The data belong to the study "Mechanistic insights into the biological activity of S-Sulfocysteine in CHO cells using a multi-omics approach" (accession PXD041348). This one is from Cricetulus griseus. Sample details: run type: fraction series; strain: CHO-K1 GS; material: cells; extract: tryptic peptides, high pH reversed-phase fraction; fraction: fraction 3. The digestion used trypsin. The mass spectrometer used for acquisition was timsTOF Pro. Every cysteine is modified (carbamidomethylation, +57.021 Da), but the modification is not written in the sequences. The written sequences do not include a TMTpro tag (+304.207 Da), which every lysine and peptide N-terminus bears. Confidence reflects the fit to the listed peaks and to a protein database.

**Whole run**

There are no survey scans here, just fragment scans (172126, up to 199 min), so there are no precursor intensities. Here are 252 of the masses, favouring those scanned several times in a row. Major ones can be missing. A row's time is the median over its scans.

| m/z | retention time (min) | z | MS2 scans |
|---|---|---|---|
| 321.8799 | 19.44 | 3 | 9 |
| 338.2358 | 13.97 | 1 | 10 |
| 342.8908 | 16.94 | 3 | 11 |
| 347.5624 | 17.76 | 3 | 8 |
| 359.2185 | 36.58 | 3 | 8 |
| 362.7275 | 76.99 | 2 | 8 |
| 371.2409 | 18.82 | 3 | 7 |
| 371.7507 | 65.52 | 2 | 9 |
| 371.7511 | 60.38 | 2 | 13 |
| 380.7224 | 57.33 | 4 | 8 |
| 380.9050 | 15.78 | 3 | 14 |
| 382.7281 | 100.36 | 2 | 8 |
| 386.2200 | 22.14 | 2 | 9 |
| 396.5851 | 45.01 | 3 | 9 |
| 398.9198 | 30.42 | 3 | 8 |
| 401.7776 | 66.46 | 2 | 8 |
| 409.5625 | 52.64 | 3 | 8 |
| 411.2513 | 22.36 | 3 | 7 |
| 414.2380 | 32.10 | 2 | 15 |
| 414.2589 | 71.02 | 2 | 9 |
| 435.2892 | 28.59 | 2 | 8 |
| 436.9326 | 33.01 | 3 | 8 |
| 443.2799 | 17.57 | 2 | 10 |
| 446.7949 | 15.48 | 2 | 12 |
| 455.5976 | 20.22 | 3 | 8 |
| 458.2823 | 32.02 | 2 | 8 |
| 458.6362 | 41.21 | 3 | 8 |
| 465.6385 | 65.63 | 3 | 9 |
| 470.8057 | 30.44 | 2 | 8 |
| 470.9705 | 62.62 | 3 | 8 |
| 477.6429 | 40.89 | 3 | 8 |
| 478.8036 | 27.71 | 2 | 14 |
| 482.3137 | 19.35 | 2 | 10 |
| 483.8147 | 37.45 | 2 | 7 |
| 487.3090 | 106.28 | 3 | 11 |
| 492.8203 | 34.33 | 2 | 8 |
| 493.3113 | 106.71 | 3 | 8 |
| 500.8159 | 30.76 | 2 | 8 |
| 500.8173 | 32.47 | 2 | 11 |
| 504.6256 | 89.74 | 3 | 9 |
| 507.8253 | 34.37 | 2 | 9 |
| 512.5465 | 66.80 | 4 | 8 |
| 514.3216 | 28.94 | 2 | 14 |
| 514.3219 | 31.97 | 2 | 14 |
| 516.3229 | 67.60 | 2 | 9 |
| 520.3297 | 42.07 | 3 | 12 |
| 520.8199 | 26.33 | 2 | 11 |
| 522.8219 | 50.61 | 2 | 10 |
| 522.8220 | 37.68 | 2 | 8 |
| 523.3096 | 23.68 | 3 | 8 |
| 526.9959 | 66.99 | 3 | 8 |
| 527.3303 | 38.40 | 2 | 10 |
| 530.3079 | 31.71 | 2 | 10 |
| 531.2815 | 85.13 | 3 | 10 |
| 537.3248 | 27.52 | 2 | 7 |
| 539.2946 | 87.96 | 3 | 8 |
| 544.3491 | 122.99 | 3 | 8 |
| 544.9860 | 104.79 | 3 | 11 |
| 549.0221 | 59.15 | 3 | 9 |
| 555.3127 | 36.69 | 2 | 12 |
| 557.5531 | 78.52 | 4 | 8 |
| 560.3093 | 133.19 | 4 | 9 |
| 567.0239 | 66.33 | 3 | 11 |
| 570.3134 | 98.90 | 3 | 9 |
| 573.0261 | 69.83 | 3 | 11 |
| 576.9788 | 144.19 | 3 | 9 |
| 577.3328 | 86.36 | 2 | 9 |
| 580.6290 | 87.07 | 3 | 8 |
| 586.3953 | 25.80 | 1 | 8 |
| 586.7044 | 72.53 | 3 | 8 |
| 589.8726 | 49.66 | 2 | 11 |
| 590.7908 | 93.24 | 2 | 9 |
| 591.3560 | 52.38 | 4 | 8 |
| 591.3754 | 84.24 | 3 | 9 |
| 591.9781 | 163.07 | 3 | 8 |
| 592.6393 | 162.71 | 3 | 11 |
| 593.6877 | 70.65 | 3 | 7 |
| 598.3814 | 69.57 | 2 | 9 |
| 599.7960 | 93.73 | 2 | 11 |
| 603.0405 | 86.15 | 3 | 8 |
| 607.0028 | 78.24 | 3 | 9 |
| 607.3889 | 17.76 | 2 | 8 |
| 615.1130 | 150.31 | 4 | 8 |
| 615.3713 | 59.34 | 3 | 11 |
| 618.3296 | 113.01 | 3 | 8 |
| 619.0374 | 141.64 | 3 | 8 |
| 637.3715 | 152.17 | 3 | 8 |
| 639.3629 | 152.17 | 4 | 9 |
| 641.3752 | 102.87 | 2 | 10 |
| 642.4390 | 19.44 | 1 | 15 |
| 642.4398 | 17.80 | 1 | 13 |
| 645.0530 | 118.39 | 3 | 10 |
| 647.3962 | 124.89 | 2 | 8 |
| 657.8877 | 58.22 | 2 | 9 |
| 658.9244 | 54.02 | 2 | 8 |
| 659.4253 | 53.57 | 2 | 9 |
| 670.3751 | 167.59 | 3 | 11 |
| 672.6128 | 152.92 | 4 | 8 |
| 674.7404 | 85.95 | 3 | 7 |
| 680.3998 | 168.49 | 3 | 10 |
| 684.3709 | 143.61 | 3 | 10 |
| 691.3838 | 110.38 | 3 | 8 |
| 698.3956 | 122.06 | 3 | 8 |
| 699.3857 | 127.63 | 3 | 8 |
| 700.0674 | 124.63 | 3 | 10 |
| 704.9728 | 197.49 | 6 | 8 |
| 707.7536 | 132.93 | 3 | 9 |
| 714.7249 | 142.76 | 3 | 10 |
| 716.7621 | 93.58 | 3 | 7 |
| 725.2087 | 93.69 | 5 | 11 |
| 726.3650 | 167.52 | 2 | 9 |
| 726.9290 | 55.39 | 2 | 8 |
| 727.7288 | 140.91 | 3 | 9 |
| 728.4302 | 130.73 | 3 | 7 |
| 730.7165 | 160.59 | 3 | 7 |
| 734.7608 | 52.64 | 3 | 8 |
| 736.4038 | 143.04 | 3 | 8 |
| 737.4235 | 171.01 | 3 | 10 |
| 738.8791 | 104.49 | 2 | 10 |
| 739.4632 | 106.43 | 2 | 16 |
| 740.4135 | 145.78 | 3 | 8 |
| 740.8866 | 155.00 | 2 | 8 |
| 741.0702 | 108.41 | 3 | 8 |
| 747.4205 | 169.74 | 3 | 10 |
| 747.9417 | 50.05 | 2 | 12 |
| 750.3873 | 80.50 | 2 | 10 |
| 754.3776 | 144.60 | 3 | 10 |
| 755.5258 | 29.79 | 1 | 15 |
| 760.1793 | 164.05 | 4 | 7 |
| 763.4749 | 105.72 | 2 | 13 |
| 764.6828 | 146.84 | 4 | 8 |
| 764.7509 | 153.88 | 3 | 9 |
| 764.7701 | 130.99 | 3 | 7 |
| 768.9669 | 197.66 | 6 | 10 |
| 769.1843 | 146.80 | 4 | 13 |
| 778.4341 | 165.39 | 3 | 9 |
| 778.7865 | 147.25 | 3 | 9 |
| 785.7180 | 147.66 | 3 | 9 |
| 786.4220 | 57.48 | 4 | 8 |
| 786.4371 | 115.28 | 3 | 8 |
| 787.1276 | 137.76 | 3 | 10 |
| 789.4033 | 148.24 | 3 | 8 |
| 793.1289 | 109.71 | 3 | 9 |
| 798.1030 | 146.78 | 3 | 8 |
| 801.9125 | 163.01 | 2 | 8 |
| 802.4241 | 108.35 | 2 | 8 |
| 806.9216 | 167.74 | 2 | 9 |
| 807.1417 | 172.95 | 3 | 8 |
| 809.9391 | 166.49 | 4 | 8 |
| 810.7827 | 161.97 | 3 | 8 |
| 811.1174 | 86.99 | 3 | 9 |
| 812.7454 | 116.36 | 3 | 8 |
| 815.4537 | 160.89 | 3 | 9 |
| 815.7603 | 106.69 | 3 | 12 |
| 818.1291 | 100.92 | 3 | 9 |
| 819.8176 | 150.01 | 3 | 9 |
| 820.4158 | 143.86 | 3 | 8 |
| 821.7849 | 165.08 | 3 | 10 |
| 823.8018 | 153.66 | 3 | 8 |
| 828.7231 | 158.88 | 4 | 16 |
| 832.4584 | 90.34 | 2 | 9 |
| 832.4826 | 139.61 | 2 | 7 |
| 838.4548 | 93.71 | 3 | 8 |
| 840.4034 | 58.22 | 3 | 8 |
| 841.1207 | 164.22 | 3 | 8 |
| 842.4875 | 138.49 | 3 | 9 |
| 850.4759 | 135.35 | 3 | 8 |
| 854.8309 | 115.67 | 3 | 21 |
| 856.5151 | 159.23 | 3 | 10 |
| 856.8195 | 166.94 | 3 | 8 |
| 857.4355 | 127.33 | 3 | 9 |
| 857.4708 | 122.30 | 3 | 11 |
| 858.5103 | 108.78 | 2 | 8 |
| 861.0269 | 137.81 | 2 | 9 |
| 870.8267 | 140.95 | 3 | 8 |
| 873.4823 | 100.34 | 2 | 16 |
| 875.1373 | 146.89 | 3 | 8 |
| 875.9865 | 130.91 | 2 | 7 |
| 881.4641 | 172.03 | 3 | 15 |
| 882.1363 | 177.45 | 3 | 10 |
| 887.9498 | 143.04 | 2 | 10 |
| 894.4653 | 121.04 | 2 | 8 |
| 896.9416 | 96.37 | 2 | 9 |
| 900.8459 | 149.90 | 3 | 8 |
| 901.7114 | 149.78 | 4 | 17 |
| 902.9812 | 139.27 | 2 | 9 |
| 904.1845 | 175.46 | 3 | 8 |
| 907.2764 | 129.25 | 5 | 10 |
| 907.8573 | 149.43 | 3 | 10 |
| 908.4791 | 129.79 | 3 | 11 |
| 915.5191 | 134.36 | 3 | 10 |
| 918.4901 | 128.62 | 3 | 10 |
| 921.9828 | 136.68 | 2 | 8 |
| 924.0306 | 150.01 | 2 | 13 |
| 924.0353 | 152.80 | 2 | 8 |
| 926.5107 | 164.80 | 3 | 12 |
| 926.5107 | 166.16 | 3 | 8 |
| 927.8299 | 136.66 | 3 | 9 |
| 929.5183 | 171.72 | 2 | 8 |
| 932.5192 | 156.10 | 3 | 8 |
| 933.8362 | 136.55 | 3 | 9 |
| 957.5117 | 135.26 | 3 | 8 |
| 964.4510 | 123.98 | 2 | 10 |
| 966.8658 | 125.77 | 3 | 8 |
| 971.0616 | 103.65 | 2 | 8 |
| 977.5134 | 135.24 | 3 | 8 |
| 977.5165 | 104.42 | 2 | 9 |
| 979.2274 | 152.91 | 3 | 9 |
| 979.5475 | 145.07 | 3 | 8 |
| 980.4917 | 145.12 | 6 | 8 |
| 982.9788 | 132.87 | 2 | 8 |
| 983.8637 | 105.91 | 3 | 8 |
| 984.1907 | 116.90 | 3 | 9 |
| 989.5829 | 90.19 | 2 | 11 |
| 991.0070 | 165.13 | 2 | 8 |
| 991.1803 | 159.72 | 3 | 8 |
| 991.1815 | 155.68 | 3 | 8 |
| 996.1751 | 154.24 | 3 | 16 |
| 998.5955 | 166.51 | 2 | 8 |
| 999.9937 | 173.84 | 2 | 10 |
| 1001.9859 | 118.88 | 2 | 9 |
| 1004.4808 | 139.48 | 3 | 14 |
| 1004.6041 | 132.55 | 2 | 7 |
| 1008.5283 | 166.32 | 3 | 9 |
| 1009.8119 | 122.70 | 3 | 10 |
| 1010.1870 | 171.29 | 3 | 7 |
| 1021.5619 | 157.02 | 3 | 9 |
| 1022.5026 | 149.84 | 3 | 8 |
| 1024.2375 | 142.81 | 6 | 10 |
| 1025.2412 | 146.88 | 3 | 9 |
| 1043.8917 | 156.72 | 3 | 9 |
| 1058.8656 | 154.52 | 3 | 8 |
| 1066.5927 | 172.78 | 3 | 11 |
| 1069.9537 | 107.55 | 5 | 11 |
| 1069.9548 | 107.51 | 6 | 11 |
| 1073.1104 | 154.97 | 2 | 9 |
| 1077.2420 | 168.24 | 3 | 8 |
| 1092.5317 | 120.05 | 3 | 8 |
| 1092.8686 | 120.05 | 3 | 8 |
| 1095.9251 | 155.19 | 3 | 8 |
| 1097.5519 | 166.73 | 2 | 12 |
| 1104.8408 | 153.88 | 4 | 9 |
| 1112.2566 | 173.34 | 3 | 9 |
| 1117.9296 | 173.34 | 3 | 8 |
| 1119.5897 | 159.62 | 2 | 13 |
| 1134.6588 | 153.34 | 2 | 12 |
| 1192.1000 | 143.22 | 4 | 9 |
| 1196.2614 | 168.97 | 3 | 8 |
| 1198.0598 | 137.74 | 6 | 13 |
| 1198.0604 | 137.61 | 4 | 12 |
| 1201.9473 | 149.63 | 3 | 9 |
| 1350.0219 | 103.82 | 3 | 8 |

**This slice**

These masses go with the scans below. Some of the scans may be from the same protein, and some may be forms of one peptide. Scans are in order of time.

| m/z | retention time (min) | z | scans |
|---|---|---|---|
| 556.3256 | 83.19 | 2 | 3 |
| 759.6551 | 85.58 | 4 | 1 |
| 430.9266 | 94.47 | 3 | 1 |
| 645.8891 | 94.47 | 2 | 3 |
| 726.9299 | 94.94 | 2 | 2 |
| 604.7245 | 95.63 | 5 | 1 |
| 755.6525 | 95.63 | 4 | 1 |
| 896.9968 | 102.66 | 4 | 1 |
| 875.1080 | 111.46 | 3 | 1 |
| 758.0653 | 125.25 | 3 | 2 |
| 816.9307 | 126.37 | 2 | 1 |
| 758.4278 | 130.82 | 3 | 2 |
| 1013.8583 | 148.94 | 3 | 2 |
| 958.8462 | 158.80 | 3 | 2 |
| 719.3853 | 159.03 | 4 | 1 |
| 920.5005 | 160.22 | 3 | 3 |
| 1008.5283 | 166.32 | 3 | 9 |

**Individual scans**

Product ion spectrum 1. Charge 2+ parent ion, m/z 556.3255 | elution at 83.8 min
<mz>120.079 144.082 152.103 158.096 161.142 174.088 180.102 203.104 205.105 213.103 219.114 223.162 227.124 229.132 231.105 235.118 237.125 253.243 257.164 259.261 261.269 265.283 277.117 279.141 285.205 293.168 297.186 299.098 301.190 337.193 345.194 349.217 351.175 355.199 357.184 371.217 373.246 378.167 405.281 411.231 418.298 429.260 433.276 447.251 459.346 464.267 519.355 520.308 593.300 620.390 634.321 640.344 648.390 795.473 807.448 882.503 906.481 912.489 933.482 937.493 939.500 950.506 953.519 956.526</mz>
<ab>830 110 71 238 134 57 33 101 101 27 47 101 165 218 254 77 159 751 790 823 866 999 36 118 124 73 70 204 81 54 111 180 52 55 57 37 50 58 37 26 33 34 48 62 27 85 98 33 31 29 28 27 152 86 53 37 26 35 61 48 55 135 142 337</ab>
Fragment matches: F immonium (120.079); y1-NH3 (158.096); y2-NH3 (229.132); b1 (418.298); y4 (464.267); b2 (519.355); y5 (593.300); a3 (620.390); b3 (648.390); b4 (795.473)
Sequences that fit: {"LTEFAAR": "less likely"}
From: Unconventional myosin-Vb (I79_013090, G3HQI8), if the peptide is right

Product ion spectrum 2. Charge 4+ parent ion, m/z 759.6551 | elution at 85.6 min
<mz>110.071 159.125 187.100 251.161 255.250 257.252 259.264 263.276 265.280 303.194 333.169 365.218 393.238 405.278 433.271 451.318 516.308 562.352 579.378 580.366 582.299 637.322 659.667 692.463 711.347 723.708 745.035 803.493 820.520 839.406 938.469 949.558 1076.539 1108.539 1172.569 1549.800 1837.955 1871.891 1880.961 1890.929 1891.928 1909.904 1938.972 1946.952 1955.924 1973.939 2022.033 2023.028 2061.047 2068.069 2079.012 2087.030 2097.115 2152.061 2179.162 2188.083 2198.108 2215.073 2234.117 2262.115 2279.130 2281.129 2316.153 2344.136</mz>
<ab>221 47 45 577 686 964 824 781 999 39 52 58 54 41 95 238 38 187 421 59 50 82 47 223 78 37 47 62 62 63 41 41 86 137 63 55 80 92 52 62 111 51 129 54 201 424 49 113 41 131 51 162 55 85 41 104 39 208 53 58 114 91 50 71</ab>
Fragment matches: H immonium (110.071); a1 (405.278); b1 (433.271); y1 (451.318); b2-CH4SO (516.308); y2-NH3 (562.352); y2 (579.378); y3 (692.463); b3 (711.347); y4-NH3 (803.493); y4 (820.520); b4 (839.406); b5 (938.469); y5 (949.558); b16²⁺ (1108.539); b17²⁺ (1172.569); b14-H2O (1955.924); b14 (1973.939); b15-CH4SO (2023.028); b15 (2087.030); b16-CH4SO (2152.061); y16-H2O (2179.162); b17 (2344.136)
Sequences that fit: {"QM[Oxidation]MQVDEHARPQTTLEQLQK": "about even", "QMM[Oxidation]QVDEHARPQTTLEQLQK": "about even"}
Positional isomers that this scan does not fully resolve.
From: Unconventional myosin-Vb (I79_013090, G3HQI8)

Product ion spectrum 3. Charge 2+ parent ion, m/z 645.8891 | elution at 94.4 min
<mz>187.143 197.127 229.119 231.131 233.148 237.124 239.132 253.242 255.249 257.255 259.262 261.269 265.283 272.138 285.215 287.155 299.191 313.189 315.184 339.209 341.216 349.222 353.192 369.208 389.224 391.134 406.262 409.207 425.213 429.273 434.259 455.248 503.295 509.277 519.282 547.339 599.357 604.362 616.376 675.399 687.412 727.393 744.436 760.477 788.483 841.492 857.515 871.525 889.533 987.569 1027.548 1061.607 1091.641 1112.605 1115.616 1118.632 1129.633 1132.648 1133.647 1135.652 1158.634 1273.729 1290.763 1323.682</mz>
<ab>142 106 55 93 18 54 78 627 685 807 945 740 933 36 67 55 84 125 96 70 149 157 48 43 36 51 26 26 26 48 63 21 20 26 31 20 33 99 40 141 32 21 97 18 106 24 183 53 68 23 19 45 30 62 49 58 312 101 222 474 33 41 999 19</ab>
Fragment matches: y2-NH3 (272.138); a1 (406.262); b1 (434.259); y4 (503.295); b2 (547.339); y5-NH3 (599.357); b3 (604.362); y5 (616.376); b4 (675.399); y6 (687.412); y7 (744.436); b5 (788.483); y8 (857.515); b6-H2O (871.525); b6 (889.533); p (1290.763)
Sequences that fit: {"EIGALTLNR": "highly likely"}
From: Unconventional myosin-Vb (I79_013090, G3HQI8)

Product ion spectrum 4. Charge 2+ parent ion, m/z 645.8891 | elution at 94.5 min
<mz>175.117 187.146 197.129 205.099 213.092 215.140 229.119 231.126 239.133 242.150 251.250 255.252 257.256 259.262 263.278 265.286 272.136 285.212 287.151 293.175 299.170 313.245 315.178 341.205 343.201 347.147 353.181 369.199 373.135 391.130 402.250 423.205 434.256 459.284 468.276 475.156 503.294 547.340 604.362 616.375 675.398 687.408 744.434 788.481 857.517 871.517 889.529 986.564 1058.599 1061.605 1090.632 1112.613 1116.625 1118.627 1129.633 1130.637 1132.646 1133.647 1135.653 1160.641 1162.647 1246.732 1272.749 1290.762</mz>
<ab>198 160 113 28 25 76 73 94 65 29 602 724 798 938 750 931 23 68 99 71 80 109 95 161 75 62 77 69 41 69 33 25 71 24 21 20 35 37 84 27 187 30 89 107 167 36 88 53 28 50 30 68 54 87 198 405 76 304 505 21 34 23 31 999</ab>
Same precursor as scan 3 and at about the same time. Recurring here: scan 3's b4, b5, b6, y4, y5, y6, y7 and y8.
Fragment matches: y1 (175.117); y2-NH3 (272.136); b1 (434.256); y4 (503.294); b2 (547.340); b3 (604.362); y5 (616.375); b4 (675.398); y6 (687.408); y7 (744.434); b5 (788.481); y8 (857.517); b6-H2O (871.517); b6 (889.529); p (1290.762)
Sequences that fit: {"EIGALTLNR": "highly likely"}
From: Unconventional myosin-Vb (I79_013090, G3HQI8)

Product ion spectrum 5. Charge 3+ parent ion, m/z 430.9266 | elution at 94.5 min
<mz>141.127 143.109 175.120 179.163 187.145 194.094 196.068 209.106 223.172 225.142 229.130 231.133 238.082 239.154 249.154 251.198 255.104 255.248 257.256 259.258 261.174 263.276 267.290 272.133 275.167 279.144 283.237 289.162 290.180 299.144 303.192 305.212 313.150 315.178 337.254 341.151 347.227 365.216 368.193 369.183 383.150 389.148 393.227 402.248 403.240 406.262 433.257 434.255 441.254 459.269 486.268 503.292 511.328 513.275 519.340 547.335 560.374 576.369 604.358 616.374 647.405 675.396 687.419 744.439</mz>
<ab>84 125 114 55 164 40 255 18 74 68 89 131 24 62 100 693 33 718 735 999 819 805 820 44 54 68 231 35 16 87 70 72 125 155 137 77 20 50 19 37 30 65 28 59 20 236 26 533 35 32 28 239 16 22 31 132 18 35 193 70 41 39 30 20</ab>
The same neutral mass as scan 3, at another charge and at about the same time. The peaks in common include scan 3's b1, b2, b3, b4, y4, y5, y6 and y7.
Fragment matches: y1 (175.120); y2-NH3 (272.133); y2 (289.162); cleaved tag (305.212); y3 (402.248); a1 (406.262); b1 (434.255); y4-NH3 (486.268); y4 (503.292); a2 (519.340); b2 (547.335); a3 (576.369); b3 (604.358); y5 (616.374); a4 (647.405); b4 (675.396); y6 (687.419); y7 (744.439)
Sequences that fit: {"EIGALTLNR": "almost certain"}
From: Unconventional myosin-Vb (I79_013090, G3HQI8)

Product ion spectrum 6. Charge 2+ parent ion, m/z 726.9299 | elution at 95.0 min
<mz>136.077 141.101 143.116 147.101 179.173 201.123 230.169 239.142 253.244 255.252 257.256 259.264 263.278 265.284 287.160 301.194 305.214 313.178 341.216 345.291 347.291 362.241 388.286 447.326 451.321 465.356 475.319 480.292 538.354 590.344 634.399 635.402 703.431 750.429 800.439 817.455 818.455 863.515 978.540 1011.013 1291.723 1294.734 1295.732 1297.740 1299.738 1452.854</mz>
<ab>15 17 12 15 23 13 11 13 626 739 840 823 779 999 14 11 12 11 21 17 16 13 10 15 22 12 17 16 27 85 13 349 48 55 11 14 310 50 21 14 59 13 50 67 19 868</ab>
Fragment matches: cleaved tag (305.214); b1 (362.241); a2 (447.326); y1 (451.321); b2 (475.319); y2 (538.354); b3 (590.344); y3 (635.402); b4 (703.431); y4 (750.429); b5-H2O (800.439); b5 (818.455); y5 (863.515); y6 (978.540); p (1452.854)
Sequences that fit: {"GLDLDPSK": "highly likely"}
From: Unconventional myosin-Vb (I79_013090, G3HQI8)

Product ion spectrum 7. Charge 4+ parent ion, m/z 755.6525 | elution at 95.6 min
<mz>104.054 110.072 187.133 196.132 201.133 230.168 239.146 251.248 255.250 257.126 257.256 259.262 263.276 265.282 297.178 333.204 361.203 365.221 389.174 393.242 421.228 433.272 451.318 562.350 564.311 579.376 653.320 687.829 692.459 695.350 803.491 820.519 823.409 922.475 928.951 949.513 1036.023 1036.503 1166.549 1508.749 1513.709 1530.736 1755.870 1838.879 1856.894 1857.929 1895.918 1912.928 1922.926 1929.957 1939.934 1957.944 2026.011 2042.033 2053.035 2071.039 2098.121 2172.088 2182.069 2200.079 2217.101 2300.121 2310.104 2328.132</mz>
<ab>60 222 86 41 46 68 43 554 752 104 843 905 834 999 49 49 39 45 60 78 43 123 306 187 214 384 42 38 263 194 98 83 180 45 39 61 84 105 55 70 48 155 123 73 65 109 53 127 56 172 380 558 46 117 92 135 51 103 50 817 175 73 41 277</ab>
Fragment matches: M immonium (104.054); H immonium (110.072); b1 (433.272); y1 (451.318); y2-NH3 (562.350); b2 (564.311); y2 (579.376); b14³⁺ (653.320); b9²⁺ (687.829); y3 (692.459); b3 (695.350); y4-NH3 (803.491); y4 (820.519); b4 (823.409); b5 (922.475); b13²⁺ (928.951); b15²⁺ (1036.023); b7 (1166.549); b10-NH3 (1513.709); b10 (1530.736); b12 (1755.870); b13-H2O (1838.879); b13 (1856.894); a14 (1929.957); b14-H2O (1939.934); b14 (1957.944); b15-H2O (2053.035); b15 (2071.039); y15 (2098.121); a16 (2172.088); b16-H2O (2182.069); b16 (2200.079); a17 (2300.121); b17-H2O (2310.104); b17 (2328.132)
Sequences that fit: {"QMMQVDEHARPQTTLEQLQK": "almost certain"}
From: Unconventional myosin-Vb (I79_013090, G3HQI8)

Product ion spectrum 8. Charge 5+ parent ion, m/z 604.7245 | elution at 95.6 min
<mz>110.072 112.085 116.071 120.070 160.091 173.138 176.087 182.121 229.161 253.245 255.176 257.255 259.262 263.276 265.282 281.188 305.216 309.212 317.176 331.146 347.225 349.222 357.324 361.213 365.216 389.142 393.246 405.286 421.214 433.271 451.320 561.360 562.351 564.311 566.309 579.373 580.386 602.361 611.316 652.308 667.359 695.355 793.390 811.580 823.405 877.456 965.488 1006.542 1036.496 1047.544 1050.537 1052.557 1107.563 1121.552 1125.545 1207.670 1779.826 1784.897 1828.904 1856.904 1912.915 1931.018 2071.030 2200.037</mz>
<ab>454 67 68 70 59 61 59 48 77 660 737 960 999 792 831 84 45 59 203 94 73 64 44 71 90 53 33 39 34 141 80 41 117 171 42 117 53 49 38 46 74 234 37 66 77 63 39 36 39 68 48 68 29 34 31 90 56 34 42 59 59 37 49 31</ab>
The same neutral mass as scan 7, at another charge and at about the same time. Shared peaks include scan 7's b2, b3, b4, b13, b15, b16, y1 and y2.
Fragment matches: H immonium (110.072); R-NH3 immonium (112.085); a1 (405.286); b1 (433.271); y1 (451.320); y2-NH3 (562.351); b2 (564.311); y2 (579.373); b8²⁺ (652.308); a3 (667.359); b3 (695.355); b4 (823.405); a13 (1828.904); b13 (1856.904); b15 (2071.030); b16 (2200.037)
Sequences that fit: {"QMMQVDEHARPQTTLEQLQK": "almost certain"}
From: Unconventional myosin-Vb (I79_013090, G3HQI8)

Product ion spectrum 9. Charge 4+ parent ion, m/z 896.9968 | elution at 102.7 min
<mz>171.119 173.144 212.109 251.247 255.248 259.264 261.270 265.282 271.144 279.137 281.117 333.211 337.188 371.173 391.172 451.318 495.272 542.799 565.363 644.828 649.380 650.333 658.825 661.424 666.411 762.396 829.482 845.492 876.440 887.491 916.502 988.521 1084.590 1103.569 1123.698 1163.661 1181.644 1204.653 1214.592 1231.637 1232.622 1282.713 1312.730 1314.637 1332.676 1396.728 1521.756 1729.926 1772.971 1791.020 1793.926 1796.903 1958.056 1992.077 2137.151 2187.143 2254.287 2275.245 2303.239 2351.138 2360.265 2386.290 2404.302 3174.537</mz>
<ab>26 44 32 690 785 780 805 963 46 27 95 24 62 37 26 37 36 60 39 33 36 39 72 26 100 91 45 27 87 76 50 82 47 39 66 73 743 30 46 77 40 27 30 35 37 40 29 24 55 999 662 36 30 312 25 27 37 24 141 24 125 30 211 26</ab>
Fragment matches: y1 (451.318); y7²⁺ (542.799); y2 (565.363); y3-NH3 (649.380); internal VEK (661.424); y3 (666.411); b4 (762.396); y4 (829.482); b5 (876.440); y5 (916.502); b12-NH3²⁺ (988.521); y7 (1084.590); b7 (1103.569); y8-H2O (1163.661); y8 (1181.644); b8-NH3 (1214.592); b8 (1231.637); y9 (1282.713); b9-H2O (1314.637); b9 (1332.676); y14-NH3 (2137.151); b14-NH3 (2187.143); a15 (2275.245); b15 (2303.239); b16-H2O (2386.290); b16 (2404.302)
Sequences that fit: {"EVNDNLNQTVEKPNVTPPASYTNK": "highly likely"}
From: Tudor domain-containing protein 7 (Tdrd7, A0A8C2N1B9)

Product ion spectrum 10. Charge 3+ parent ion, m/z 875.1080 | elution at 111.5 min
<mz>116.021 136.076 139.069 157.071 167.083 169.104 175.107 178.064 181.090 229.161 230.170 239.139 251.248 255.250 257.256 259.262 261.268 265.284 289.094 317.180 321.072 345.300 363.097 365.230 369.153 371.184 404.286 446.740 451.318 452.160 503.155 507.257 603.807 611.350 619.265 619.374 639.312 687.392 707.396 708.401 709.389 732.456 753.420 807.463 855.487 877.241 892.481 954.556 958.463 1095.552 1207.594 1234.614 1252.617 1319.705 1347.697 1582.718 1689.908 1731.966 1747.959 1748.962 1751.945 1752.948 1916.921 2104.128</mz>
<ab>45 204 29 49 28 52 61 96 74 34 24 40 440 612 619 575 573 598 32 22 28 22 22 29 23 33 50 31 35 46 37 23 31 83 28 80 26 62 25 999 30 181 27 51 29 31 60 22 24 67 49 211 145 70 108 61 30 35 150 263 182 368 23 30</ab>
Fragment matches: Y immonium (136.076); internal CSD (363.097); b1 (404.286); y1 (451.318); internal YCQ (452.160); y2 (611.350); b3 (619.374); y3 (708.401); b4 (732.456); y4 (807.463); b5 (892.481); y6 (1095.552); b9-H2O (1234.614); b9 (1252.617); b10-H2O (1347.697)
Sequences that fit: {"VTNICSDGTLYCQVPCK": "almost certain"}
From: Tudor domain-containing protein 7 (Tdrd7, A0A8C2N1B9)

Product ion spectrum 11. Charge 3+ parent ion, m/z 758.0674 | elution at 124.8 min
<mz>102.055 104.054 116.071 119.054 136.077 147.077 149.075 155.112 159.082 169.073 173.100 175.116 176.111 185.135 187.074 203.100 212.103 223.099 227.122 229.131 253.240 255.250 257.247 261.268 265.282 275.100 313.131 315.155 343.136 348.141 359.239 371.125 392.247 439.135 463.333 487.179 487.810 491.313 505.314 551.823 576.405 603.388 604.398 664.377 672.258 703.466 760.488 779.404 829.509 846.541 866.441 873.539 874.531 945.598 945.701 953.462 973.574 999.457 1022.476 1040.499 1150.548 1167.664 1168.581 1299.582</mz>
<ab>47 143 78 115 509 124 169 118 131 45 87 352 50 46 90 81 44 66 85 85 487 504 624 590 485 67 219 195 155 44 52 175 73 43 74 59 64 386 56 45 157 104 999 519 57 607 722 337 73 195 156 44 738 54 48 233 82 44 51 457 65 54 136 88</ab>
Fragment matches: M immonium (104.054); Y immonium (136.077); y1 (175.116); y2-NH3 (229.131); y3 (359.239); b1 (392.247); b2 (491.313); a3 (576.405); b3 (604.398); y6 (664.377); b4 (703.466); b5 (760.488); y7 (779.404); a6 (846.541); y8 (866.441); b6 (874.531); y9 (953.462); y10 (1040.499); y11-H2O (1150.548)
Sequences that fit: {"SVIVGNVMQSSSDAAYLAR": "almost certain"}
From: Unconventional myosin-Vb (I79_013090, G3HQI8)

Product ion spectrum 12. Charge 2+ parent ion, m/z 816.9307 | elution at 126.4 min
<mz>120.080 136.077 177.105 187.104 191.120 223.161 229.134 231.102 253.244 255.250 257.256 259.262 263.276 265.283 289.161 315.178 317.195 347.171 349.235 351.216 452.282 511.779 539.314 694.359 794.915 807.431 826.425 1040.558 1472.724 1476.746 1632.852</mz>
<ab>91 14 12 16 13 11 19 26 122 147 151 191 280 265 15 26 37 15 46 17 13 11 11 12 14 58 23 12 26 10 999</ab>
Fragment matches: F immonium (120.080); y3 (317.195); b1 (452.282); b2 (539.314); y7 (807.431); b5 (826.425); b7 (1040.558); p (1632.852)
Sequences that fit: {"FSATDLTEFAAR": "highly likely"}
From: Unconventional myosin-Vb (I79_013090, G3HQI8)

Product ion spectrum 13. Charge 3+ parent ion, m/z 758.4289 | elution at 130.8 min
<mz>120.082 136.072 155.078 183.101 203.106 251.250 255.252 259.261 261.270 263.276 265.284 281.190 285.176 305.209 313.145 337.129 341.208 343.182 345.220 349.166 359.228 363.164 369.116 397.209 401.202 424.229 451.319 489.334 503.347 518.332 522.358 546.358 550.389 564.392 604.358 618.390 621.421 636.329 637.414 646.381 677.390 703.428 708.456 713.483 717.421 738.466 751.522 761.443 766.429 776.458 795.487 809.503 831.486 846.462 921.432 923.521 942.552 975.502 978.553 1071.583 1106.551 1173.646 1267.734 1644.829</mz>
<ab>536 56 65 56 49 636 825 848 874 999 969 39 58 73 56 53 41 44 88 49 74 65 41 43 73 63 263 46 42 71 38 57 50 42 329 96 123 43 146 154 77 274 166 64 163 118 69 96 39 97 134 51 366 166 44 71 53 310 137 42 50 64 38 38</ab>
Fragment matches: F immonium (120.082); y1 (451.319); b2 (489.334); y2 (550.389); b3 (604.358); y3 (637.414); b4 (703.428); y4 (738.466); y5 (809.503); b5 (831.486); b6 (978.553)
Sequences that fit: {"ALDVQFLDSGNATSVK": "almost certain"}
From: Tudor domain-containing protein 7 (Tdrd7, A0A8C2N1B9)

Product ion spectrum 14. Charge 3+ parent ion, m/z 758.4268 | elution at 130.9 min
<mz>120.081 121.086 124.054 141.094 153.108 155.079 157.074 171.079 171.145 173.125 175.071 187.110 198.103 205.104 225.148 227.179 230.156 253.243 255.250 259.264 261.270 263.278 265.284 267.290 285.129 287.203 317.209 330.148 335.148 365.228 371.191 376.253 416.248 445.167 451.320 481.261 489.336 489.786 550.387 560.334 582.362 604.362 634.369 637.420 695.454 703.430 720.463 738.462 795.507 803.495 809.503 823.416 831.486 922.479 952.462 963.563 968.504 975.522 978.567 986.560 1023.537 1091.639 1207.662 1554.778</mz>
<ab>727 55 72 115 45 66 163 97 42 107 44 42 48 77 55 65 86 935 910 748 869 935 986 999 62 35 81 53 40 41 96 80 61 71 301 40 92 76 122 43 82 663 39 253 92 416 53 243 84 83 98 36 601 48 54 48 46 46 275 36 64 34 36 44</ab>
The same precursor as scan 13 and at about the same time. The peaks in common include that scan's b4, b5, b6, y1, y2, y3, y4 and y5.
Fragment matches: F immonium (120.081); F immonium iso1 (121.086); b1 (376.253); y1 (451.320); b2 (489.336); y2 (550.387); b3 (604.362); y3 (637.420); b4 (703.430); y4-H2O (720.463); y4 (738.462); a5 (803.495); y5 (809.503); b5 (831.486); b6 (978.567); b7 (1091.639)
Sequences that fit: {"ALDVQFLDSGNATSVK": "almost certain"}
From: Tudor domain-containing protein 7 (Tdrd7, A0A8C2N1B9)

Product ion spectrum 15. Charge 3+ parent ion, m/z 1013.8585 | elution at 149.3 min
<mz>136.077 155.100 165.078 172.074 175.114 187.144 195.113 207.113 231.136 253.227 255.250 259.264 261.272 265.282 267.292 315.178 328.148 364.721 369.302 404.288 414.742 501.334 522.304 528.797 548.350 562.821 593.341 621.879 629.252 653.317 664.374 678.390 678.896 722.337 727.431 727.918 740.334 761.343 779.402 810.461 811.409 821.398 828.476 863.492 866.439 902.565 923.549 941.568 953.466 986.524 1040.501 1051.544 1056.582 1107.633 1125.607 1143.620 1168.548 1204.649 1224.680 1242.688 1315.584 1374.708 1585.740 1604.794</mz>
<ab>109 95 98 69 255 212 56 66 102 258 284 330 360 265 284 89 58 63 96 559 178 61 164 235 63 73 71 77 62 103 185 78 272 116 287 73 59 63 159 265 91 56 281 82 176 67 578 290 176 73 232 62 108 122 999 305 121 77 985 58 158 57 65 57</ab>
Compared with scan 11, this peptide measures about 767.37 Da heavier. Shared peaks include that scan's y6, y7, y8, y9 and y10.
Fragment matches: Y immonium (136.077); internal PP (195.113); internal PET (328.148); b1 (404.288); b2 (501.334); y4 (522.304); y5 (593.341); internal PPETID (653.317); y6 (664.374); b4 (727.431); y7 (779.402); b5-H2O (810.461); b5 (828.476); y8 (866.439); b6-H2O (923.549); b6 (941.568); y9 (953.466); y10 (1040.501); b7 (1056.582); b8-H2O (1125.607); b8 (1143.620); y11 (1168.548); b9-H2O (1224.680); b9 (1242.688); y12 (1315.584); y15 (1585.740)
Sequences that fit: {"VPPETIDSVIVGNVM[Oxidation]QSSSDAAYLAR": "almost certain"}
From: Unconventional myosin-Vb (I79_013090, G3HQI8)

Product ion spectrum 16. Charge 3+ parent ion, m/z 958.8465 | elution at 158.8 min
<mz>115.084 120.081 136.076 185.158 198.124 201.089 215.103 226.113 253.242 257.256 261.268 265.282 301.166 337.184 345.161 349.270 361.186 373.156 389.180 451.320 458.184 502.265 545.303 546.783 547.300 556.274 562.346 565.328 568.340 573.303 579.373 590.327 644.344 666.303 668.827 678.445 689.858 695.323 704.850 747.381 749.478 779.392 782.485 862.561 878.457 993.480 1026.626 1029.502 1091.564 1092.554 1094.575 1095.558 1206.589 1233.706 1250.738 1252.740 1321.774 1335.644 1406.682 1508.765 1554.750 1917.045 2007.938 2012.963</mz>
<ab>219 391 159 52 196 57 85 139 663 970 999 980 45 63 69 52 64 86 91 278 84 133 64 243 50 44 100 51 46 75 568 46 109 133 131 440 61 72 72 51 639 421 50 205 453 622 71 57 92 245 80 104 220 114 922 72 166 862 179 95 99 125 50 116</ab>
Fragment matches: F immonium (120.081); Y immonium (136.076); internal VD (215.103); internal PQY (389.180); y1 (451.320); internal DVNE (458.184); internal PQYL (502.265); y2-NH3 (562.346); internal PQYLA (573.303); y2 (579.373); b3 (666.303); y3 (678.445); y4 (749.478); b4 (779.392); y5 (862.561); b5 (878.457); b6 (993.480); b7 (1092.554); b8 (1206.589); y8-NH3 (1233.706); y8 (1250.738); y9 (1321.774); b9 (1335.644); b10 (1406.682); b15 (2012.963)
Sequences that fit: {"DMDLVDVNEAFAPQYLAVQK": "almost certain"}
From: Unconventional myosin-Vb (I79_013090, G3HQI8)

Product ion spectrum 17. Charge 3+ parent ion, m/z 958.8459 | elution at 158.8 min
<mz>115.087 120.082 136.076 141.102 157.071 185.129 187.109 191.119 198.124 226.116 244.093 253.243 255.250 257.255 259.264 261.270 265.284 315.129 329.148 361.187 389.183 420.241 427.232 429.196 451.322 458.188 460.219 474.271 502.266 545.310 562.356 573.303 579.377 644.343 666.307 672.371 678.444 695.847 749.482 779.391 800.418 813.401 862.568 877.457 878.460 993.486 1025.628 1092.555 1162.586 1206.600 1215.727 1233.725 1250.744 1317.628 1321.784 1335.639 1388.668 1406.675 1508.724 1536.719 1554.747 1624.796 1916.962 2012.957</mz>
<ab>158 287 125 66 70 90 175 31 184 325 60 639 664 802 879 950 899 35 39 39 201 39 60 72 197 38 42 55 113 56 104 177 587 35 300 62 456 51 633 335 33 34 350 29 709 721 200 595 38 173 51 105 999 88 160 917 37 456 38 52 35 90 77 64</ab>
Same precursor as scan 16 and at about the same time. The peaks in common include scan 16's b15, y1, y2, y3, y4, y5, y8 and y9.
Fragment matches: F immonium (120.082); Y immonium (136.076); internal LA (185.129); internal PQ-CO (198.124); internal PQ (226.116); internal NE (244.093); internal NEA (315.129); internal DVN (329.148); internal PQY (389.183); b1 (420.241); y1 (451.322); internal DVNE (458.188); internal APQY (460.219); internal PQYL (502.266); y2-NH3 (562.356); internal PQYLA (573.303); y2 (579.377); b3 (666.307); internal PQYLAV (672.371); y3 (678.444); y4 (749.482); b4 (779.391); y5 (862.568); b5 (878.460); b6 (993.486); y6 (1025.628); b7 (1092.555); b8 (1206.600); y8-NH3 (1233.725); y8 (1250.744); b9-H2O (1317.628); y9 (1321.784); b9 (1335.639); b10-H2O (1388.668); b10 (1406.675); b11-NH3 (1536.719); b12 (1624.796); b15 (2012.957)
Sequences that fit: {"DMDLVDVNEAFAPQYLAVQK": "almost certain"}
From: Unconventional myosin-Vb (I79_013090, G3HQI8)

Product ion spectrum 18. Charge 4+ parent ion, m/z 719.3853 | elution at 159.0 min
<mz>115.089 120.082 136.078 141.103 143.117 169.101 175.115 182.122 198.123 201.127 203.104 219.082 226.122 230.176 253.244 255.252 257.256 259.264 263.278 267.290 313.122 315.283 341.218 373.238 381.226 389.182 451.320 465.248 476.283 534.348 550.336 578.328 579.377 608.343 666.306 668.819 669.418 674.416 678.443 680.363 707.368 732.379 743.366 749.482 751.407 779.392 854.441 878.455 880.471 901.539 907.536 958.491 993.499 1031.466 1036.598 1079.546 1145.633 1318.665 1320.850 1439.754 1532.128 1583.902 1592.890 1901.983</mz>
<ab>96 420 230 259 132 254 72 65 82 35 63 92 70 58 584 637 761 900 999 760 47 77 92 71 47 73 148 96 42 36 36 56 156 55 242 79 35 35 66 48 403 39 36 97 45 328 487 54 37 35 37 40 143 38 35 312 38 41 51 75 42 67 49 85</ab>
The same neutral mass as scan 17, at another charge and at about the same time. Shared peaks include scan 17's b3, b4, b5, b6, y1, y2, y3 and y4.
Fragment matches: F immonium (120.082); Y immonium (136.078); y1 (451.320); y2 (579.377); b3 (666.306); y3 (678.443); y4 (749.482); b4 (779.392); b5 (878.455); b6 (993.499)
Sequences that fit: {"DMDLVDVNEAFAPQYLAVQK": "highly likely"}
From: Unconventional myosin-Vb (I79_013090, G3HQI8)

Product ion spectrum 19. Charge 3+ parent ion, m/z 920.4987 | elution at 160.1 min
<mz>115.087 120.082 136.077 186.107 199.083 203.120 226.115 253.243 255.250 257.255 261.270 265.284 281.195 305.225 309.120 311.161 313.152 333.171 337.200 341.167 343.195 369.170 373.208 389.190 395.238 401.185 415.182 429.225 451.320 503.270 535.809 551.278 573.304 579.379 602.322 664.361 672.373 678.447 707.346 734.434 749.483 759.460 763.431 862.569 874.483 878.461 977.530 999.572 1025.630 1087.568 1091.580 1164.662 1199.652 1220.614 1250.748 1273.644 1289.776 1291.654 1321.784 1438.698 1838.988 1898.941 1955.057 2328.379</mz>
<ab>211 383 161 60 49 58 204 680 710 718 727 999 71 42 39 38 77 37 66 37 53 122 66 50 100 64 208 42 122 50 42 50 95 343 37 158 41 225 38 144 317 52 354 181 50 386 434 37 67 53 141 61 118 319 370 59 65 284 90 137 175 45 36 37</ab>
Against scan 18, the neutral mass is about 115.04 Da lighter. Recurring here: that scan's y1, y2, y3 and y4. Shifted by that mass: that scan's b3 to 551.278 (b2 here), b4 to 664.361 (b3 here), b5 to 763.431 (b4 here), b6 to 878.461 (b5 here).
Fragment matches: F immonium (120.082); Y immonium (136.077); y1 (451.320); b2 (551.278); internal PQYLA (573.304); y2 (579.379); b3 (664.361); internal PQYLAV (672.373); y3 (678.447); y4 (749.483); b4 (763.431); y5 (862.569); b5 (878.461); b6 (977.530); y6 (1025.630); b7 (1091.580); b8 (1220.614); y8 (1250.748); b9-H2O (1273.644); b9 (1291.654); y9 (1321.784)
Sequences that fit: {"MDLVDVNEAFAPQYLAVQK": "almost certain"}
From: Unconventional myosin-Vb (I79_013090, G3HQI8)

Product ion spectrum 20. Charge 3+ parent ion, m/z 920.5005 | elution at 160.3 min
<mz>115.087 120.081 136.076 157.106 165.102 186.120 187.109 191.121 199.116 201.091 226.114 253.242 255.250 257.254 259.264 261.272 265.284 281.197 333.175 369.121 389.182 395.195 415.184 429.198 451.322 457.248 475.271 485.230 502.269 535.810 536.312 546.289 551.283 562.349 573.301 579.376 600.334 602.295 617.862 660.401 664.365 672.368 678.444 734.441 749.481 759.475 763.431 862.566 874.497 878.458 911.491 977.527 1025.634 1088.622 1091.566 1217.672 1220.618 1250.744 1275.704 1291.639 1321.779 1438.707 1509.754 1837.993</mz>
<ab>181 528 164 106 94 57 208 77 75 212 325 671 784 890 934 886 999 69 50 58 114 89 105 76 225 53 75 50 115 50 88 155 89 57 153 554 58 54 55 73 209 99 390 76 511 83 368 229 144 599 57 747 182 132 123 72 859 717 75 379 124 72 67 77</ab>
The same precursor as scan 19 and at about the same time. The peaks in common include scan 19's y1, y2, y3, y4, y5, y6, y8 and y9.
Fragment matches: F immonium (120.081); Y immonium (136.076); internal PQY (389.182); y1 (451.322); b2 (551.283); y2-NH3 (562.349); internal PQYLA (573.301); y2 (579.376); b3 (664.365); internal PQYLAV (672.368); y3 (678.444); y4 (749.481); b4 (763.431); y5 (862.566); b5 (878.458); b6 (977.527); y6 (1025.634); b7 (1091.566); b8 (1220.618); y8 (1250.744); b9 (1291.639); y9 (1321.779); b10 (1438.707); b11 (1509.754)
Sequences that fit: {"MDLVDVNEAFAPQYLAVQK": "almost certain"}
From: Unconventional myosin-Vb (I79_013090, G3HQI8)

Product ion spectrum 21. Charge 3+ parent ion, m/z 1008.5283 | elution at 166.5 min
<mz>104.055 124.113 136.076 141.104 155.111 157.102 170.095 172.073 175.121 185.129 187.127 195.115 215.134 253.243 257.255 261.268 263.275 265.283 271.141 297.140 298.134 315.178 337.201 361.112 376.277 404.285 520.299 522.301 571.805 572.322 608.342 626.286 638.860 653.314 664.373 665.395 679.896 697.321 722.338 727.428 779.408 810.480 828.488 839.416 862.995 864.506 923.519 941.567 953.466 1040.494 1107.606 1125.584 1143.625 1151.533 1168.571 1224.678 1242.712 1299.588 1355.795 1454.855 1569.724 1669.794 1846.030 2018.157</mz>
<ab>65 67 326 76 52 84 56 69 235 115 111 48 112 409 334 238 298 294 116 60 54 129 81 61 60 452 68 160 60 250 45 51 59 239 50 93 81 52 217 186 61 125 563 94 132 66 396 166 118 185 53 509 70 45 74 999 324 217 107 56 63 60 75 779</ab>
Compared with scan 15, this peptide measures about 15.99 Da lighter. The peaks in common include that scan's b8, b9, y4, y6, y7, y9, y10 and y11. Moved by the same mass: scan 15's y12 to 1299.588, y15 to 1569.724.
Fragment matches: M immonium (104.055); Y immonium (136.076); internal GN (172.073); y1 (175.121); internal LA (185.129); internal PP (195.115); internal VGN (271.141); b1 (404.285); y4 (522.301); internal PPETID (653.314); y6 (664.373); b4 (727.428); y7 (779.408); b5-H2O (810.480); b5 (828.488); b6 (941.567); y9 (953.466); y10 (1040.494); b8 (1143.625); y11-NH3 (1151.533); y11 (1168.571); b9-H2O (1224.678); b9 (1242.712); y12 (1299.588); b10 (1355.795); b11 (1454.855); y15 (1569.724)
Sequences that fit: {"VPPETIDSVIVGNVMQSSSDAAYLAR": "almost certain"}
From: Unconventional myosin-Vb (I79_013090, G3HQI8)

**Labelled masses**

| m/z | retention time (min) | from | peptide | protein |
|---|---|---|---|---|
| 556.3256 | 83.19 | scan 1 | LTEFAAR (only a guess) | Unconventional myosin-Vb (G3HQI8), if the peptide is right |
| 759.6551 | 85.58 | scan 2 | QM[Oxidation]MQVDEHARPQTTLEQLQK (site uncertain) | Unconventional myosin-Vb (G3HQI8) |
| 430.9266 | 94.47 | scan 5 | EIGALTLNR | Unconventional myosin-Vb (G3HQI8) |
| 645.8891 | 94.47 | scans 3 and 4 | EIGALTLNR | Unconventional myosin-Vb (G3HQI8) |
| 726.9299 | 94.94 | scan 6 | GLDLDPSK | Unconventional myosin-Vb (G3HQI8) |
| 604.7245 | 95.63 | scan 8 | QMMQVDEHARPQTTLEQLQK | Unconventional myosin-Vb (G3HQI8) |
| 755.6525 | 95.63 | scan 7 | QMMQVDEHARPQTTLEQLQK | Unconventional myosin-Vb (G3HQI8) |
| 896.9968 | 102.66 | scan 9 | EVNDNLNQTVEKPNVTPPASYTNK | Tdrd7 |
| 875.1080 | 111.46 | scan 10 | VTNICSDGTLYCQVPCK | Tdrd7 |
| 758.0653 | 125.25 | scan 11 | SVIVGNVMQSSSDAAYLAR | Unconventional myosin-Vb (G3HQI8) |
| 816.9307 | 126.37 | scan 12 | FSATDLTEFAAR | Unconventional myosin-Vb (G3HQI8) |
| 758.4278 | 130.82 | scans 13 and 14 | ALDVQFLDSGNATSVK | Tdrd7 |
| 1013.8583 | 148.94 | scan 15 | VPPETIDSVIVGNVM[Oxidation]QSSSDAAYLAR | Unconventional myosin-Vb (G3HQI8) |
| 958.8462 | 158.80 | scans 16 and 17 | DMDLVDVNEAFAPQYLAVQK | Unconventional myosin-Vb (G3HQI8) |
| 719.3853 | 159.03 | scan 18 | DMDLVDVNEAFAPQYLAVQK | Unconventional myosin-Vb (G3HQI8) |
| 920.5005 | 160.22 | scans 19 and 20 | MDLVDVNEAFAPQYLAVQK | Unconventional myosin-Vb (G3HQI8) |
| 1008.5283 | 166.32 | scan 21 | VPPETIDSVIVGNVMQSSSDAAYLAR | Unconventional myosin-Vb (G3HQI8) |

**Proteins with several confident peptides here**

- Scans 2, 3, 4, 5, 6, 7, 8, 11, 12, 15, 16, 17, 18, 19, 20 and 21: 8 peptides of Unconventional myosin-Vb (I79_013090, G3HQI8). These scans cover residues 1639-1650, 1658-1683, 1694-1702, 1827-1846 and 1925-1952 of its 2009 residues. Scan 1 may belong here too.
- Scans 9, 10, 13 and 14: 3 peptides of Tudor domain-containing protein 7 (Tdrd7, A0A8C2N1B9). These scans cover residues 232-255, 679-695 and 752-767 of its 1119 residues.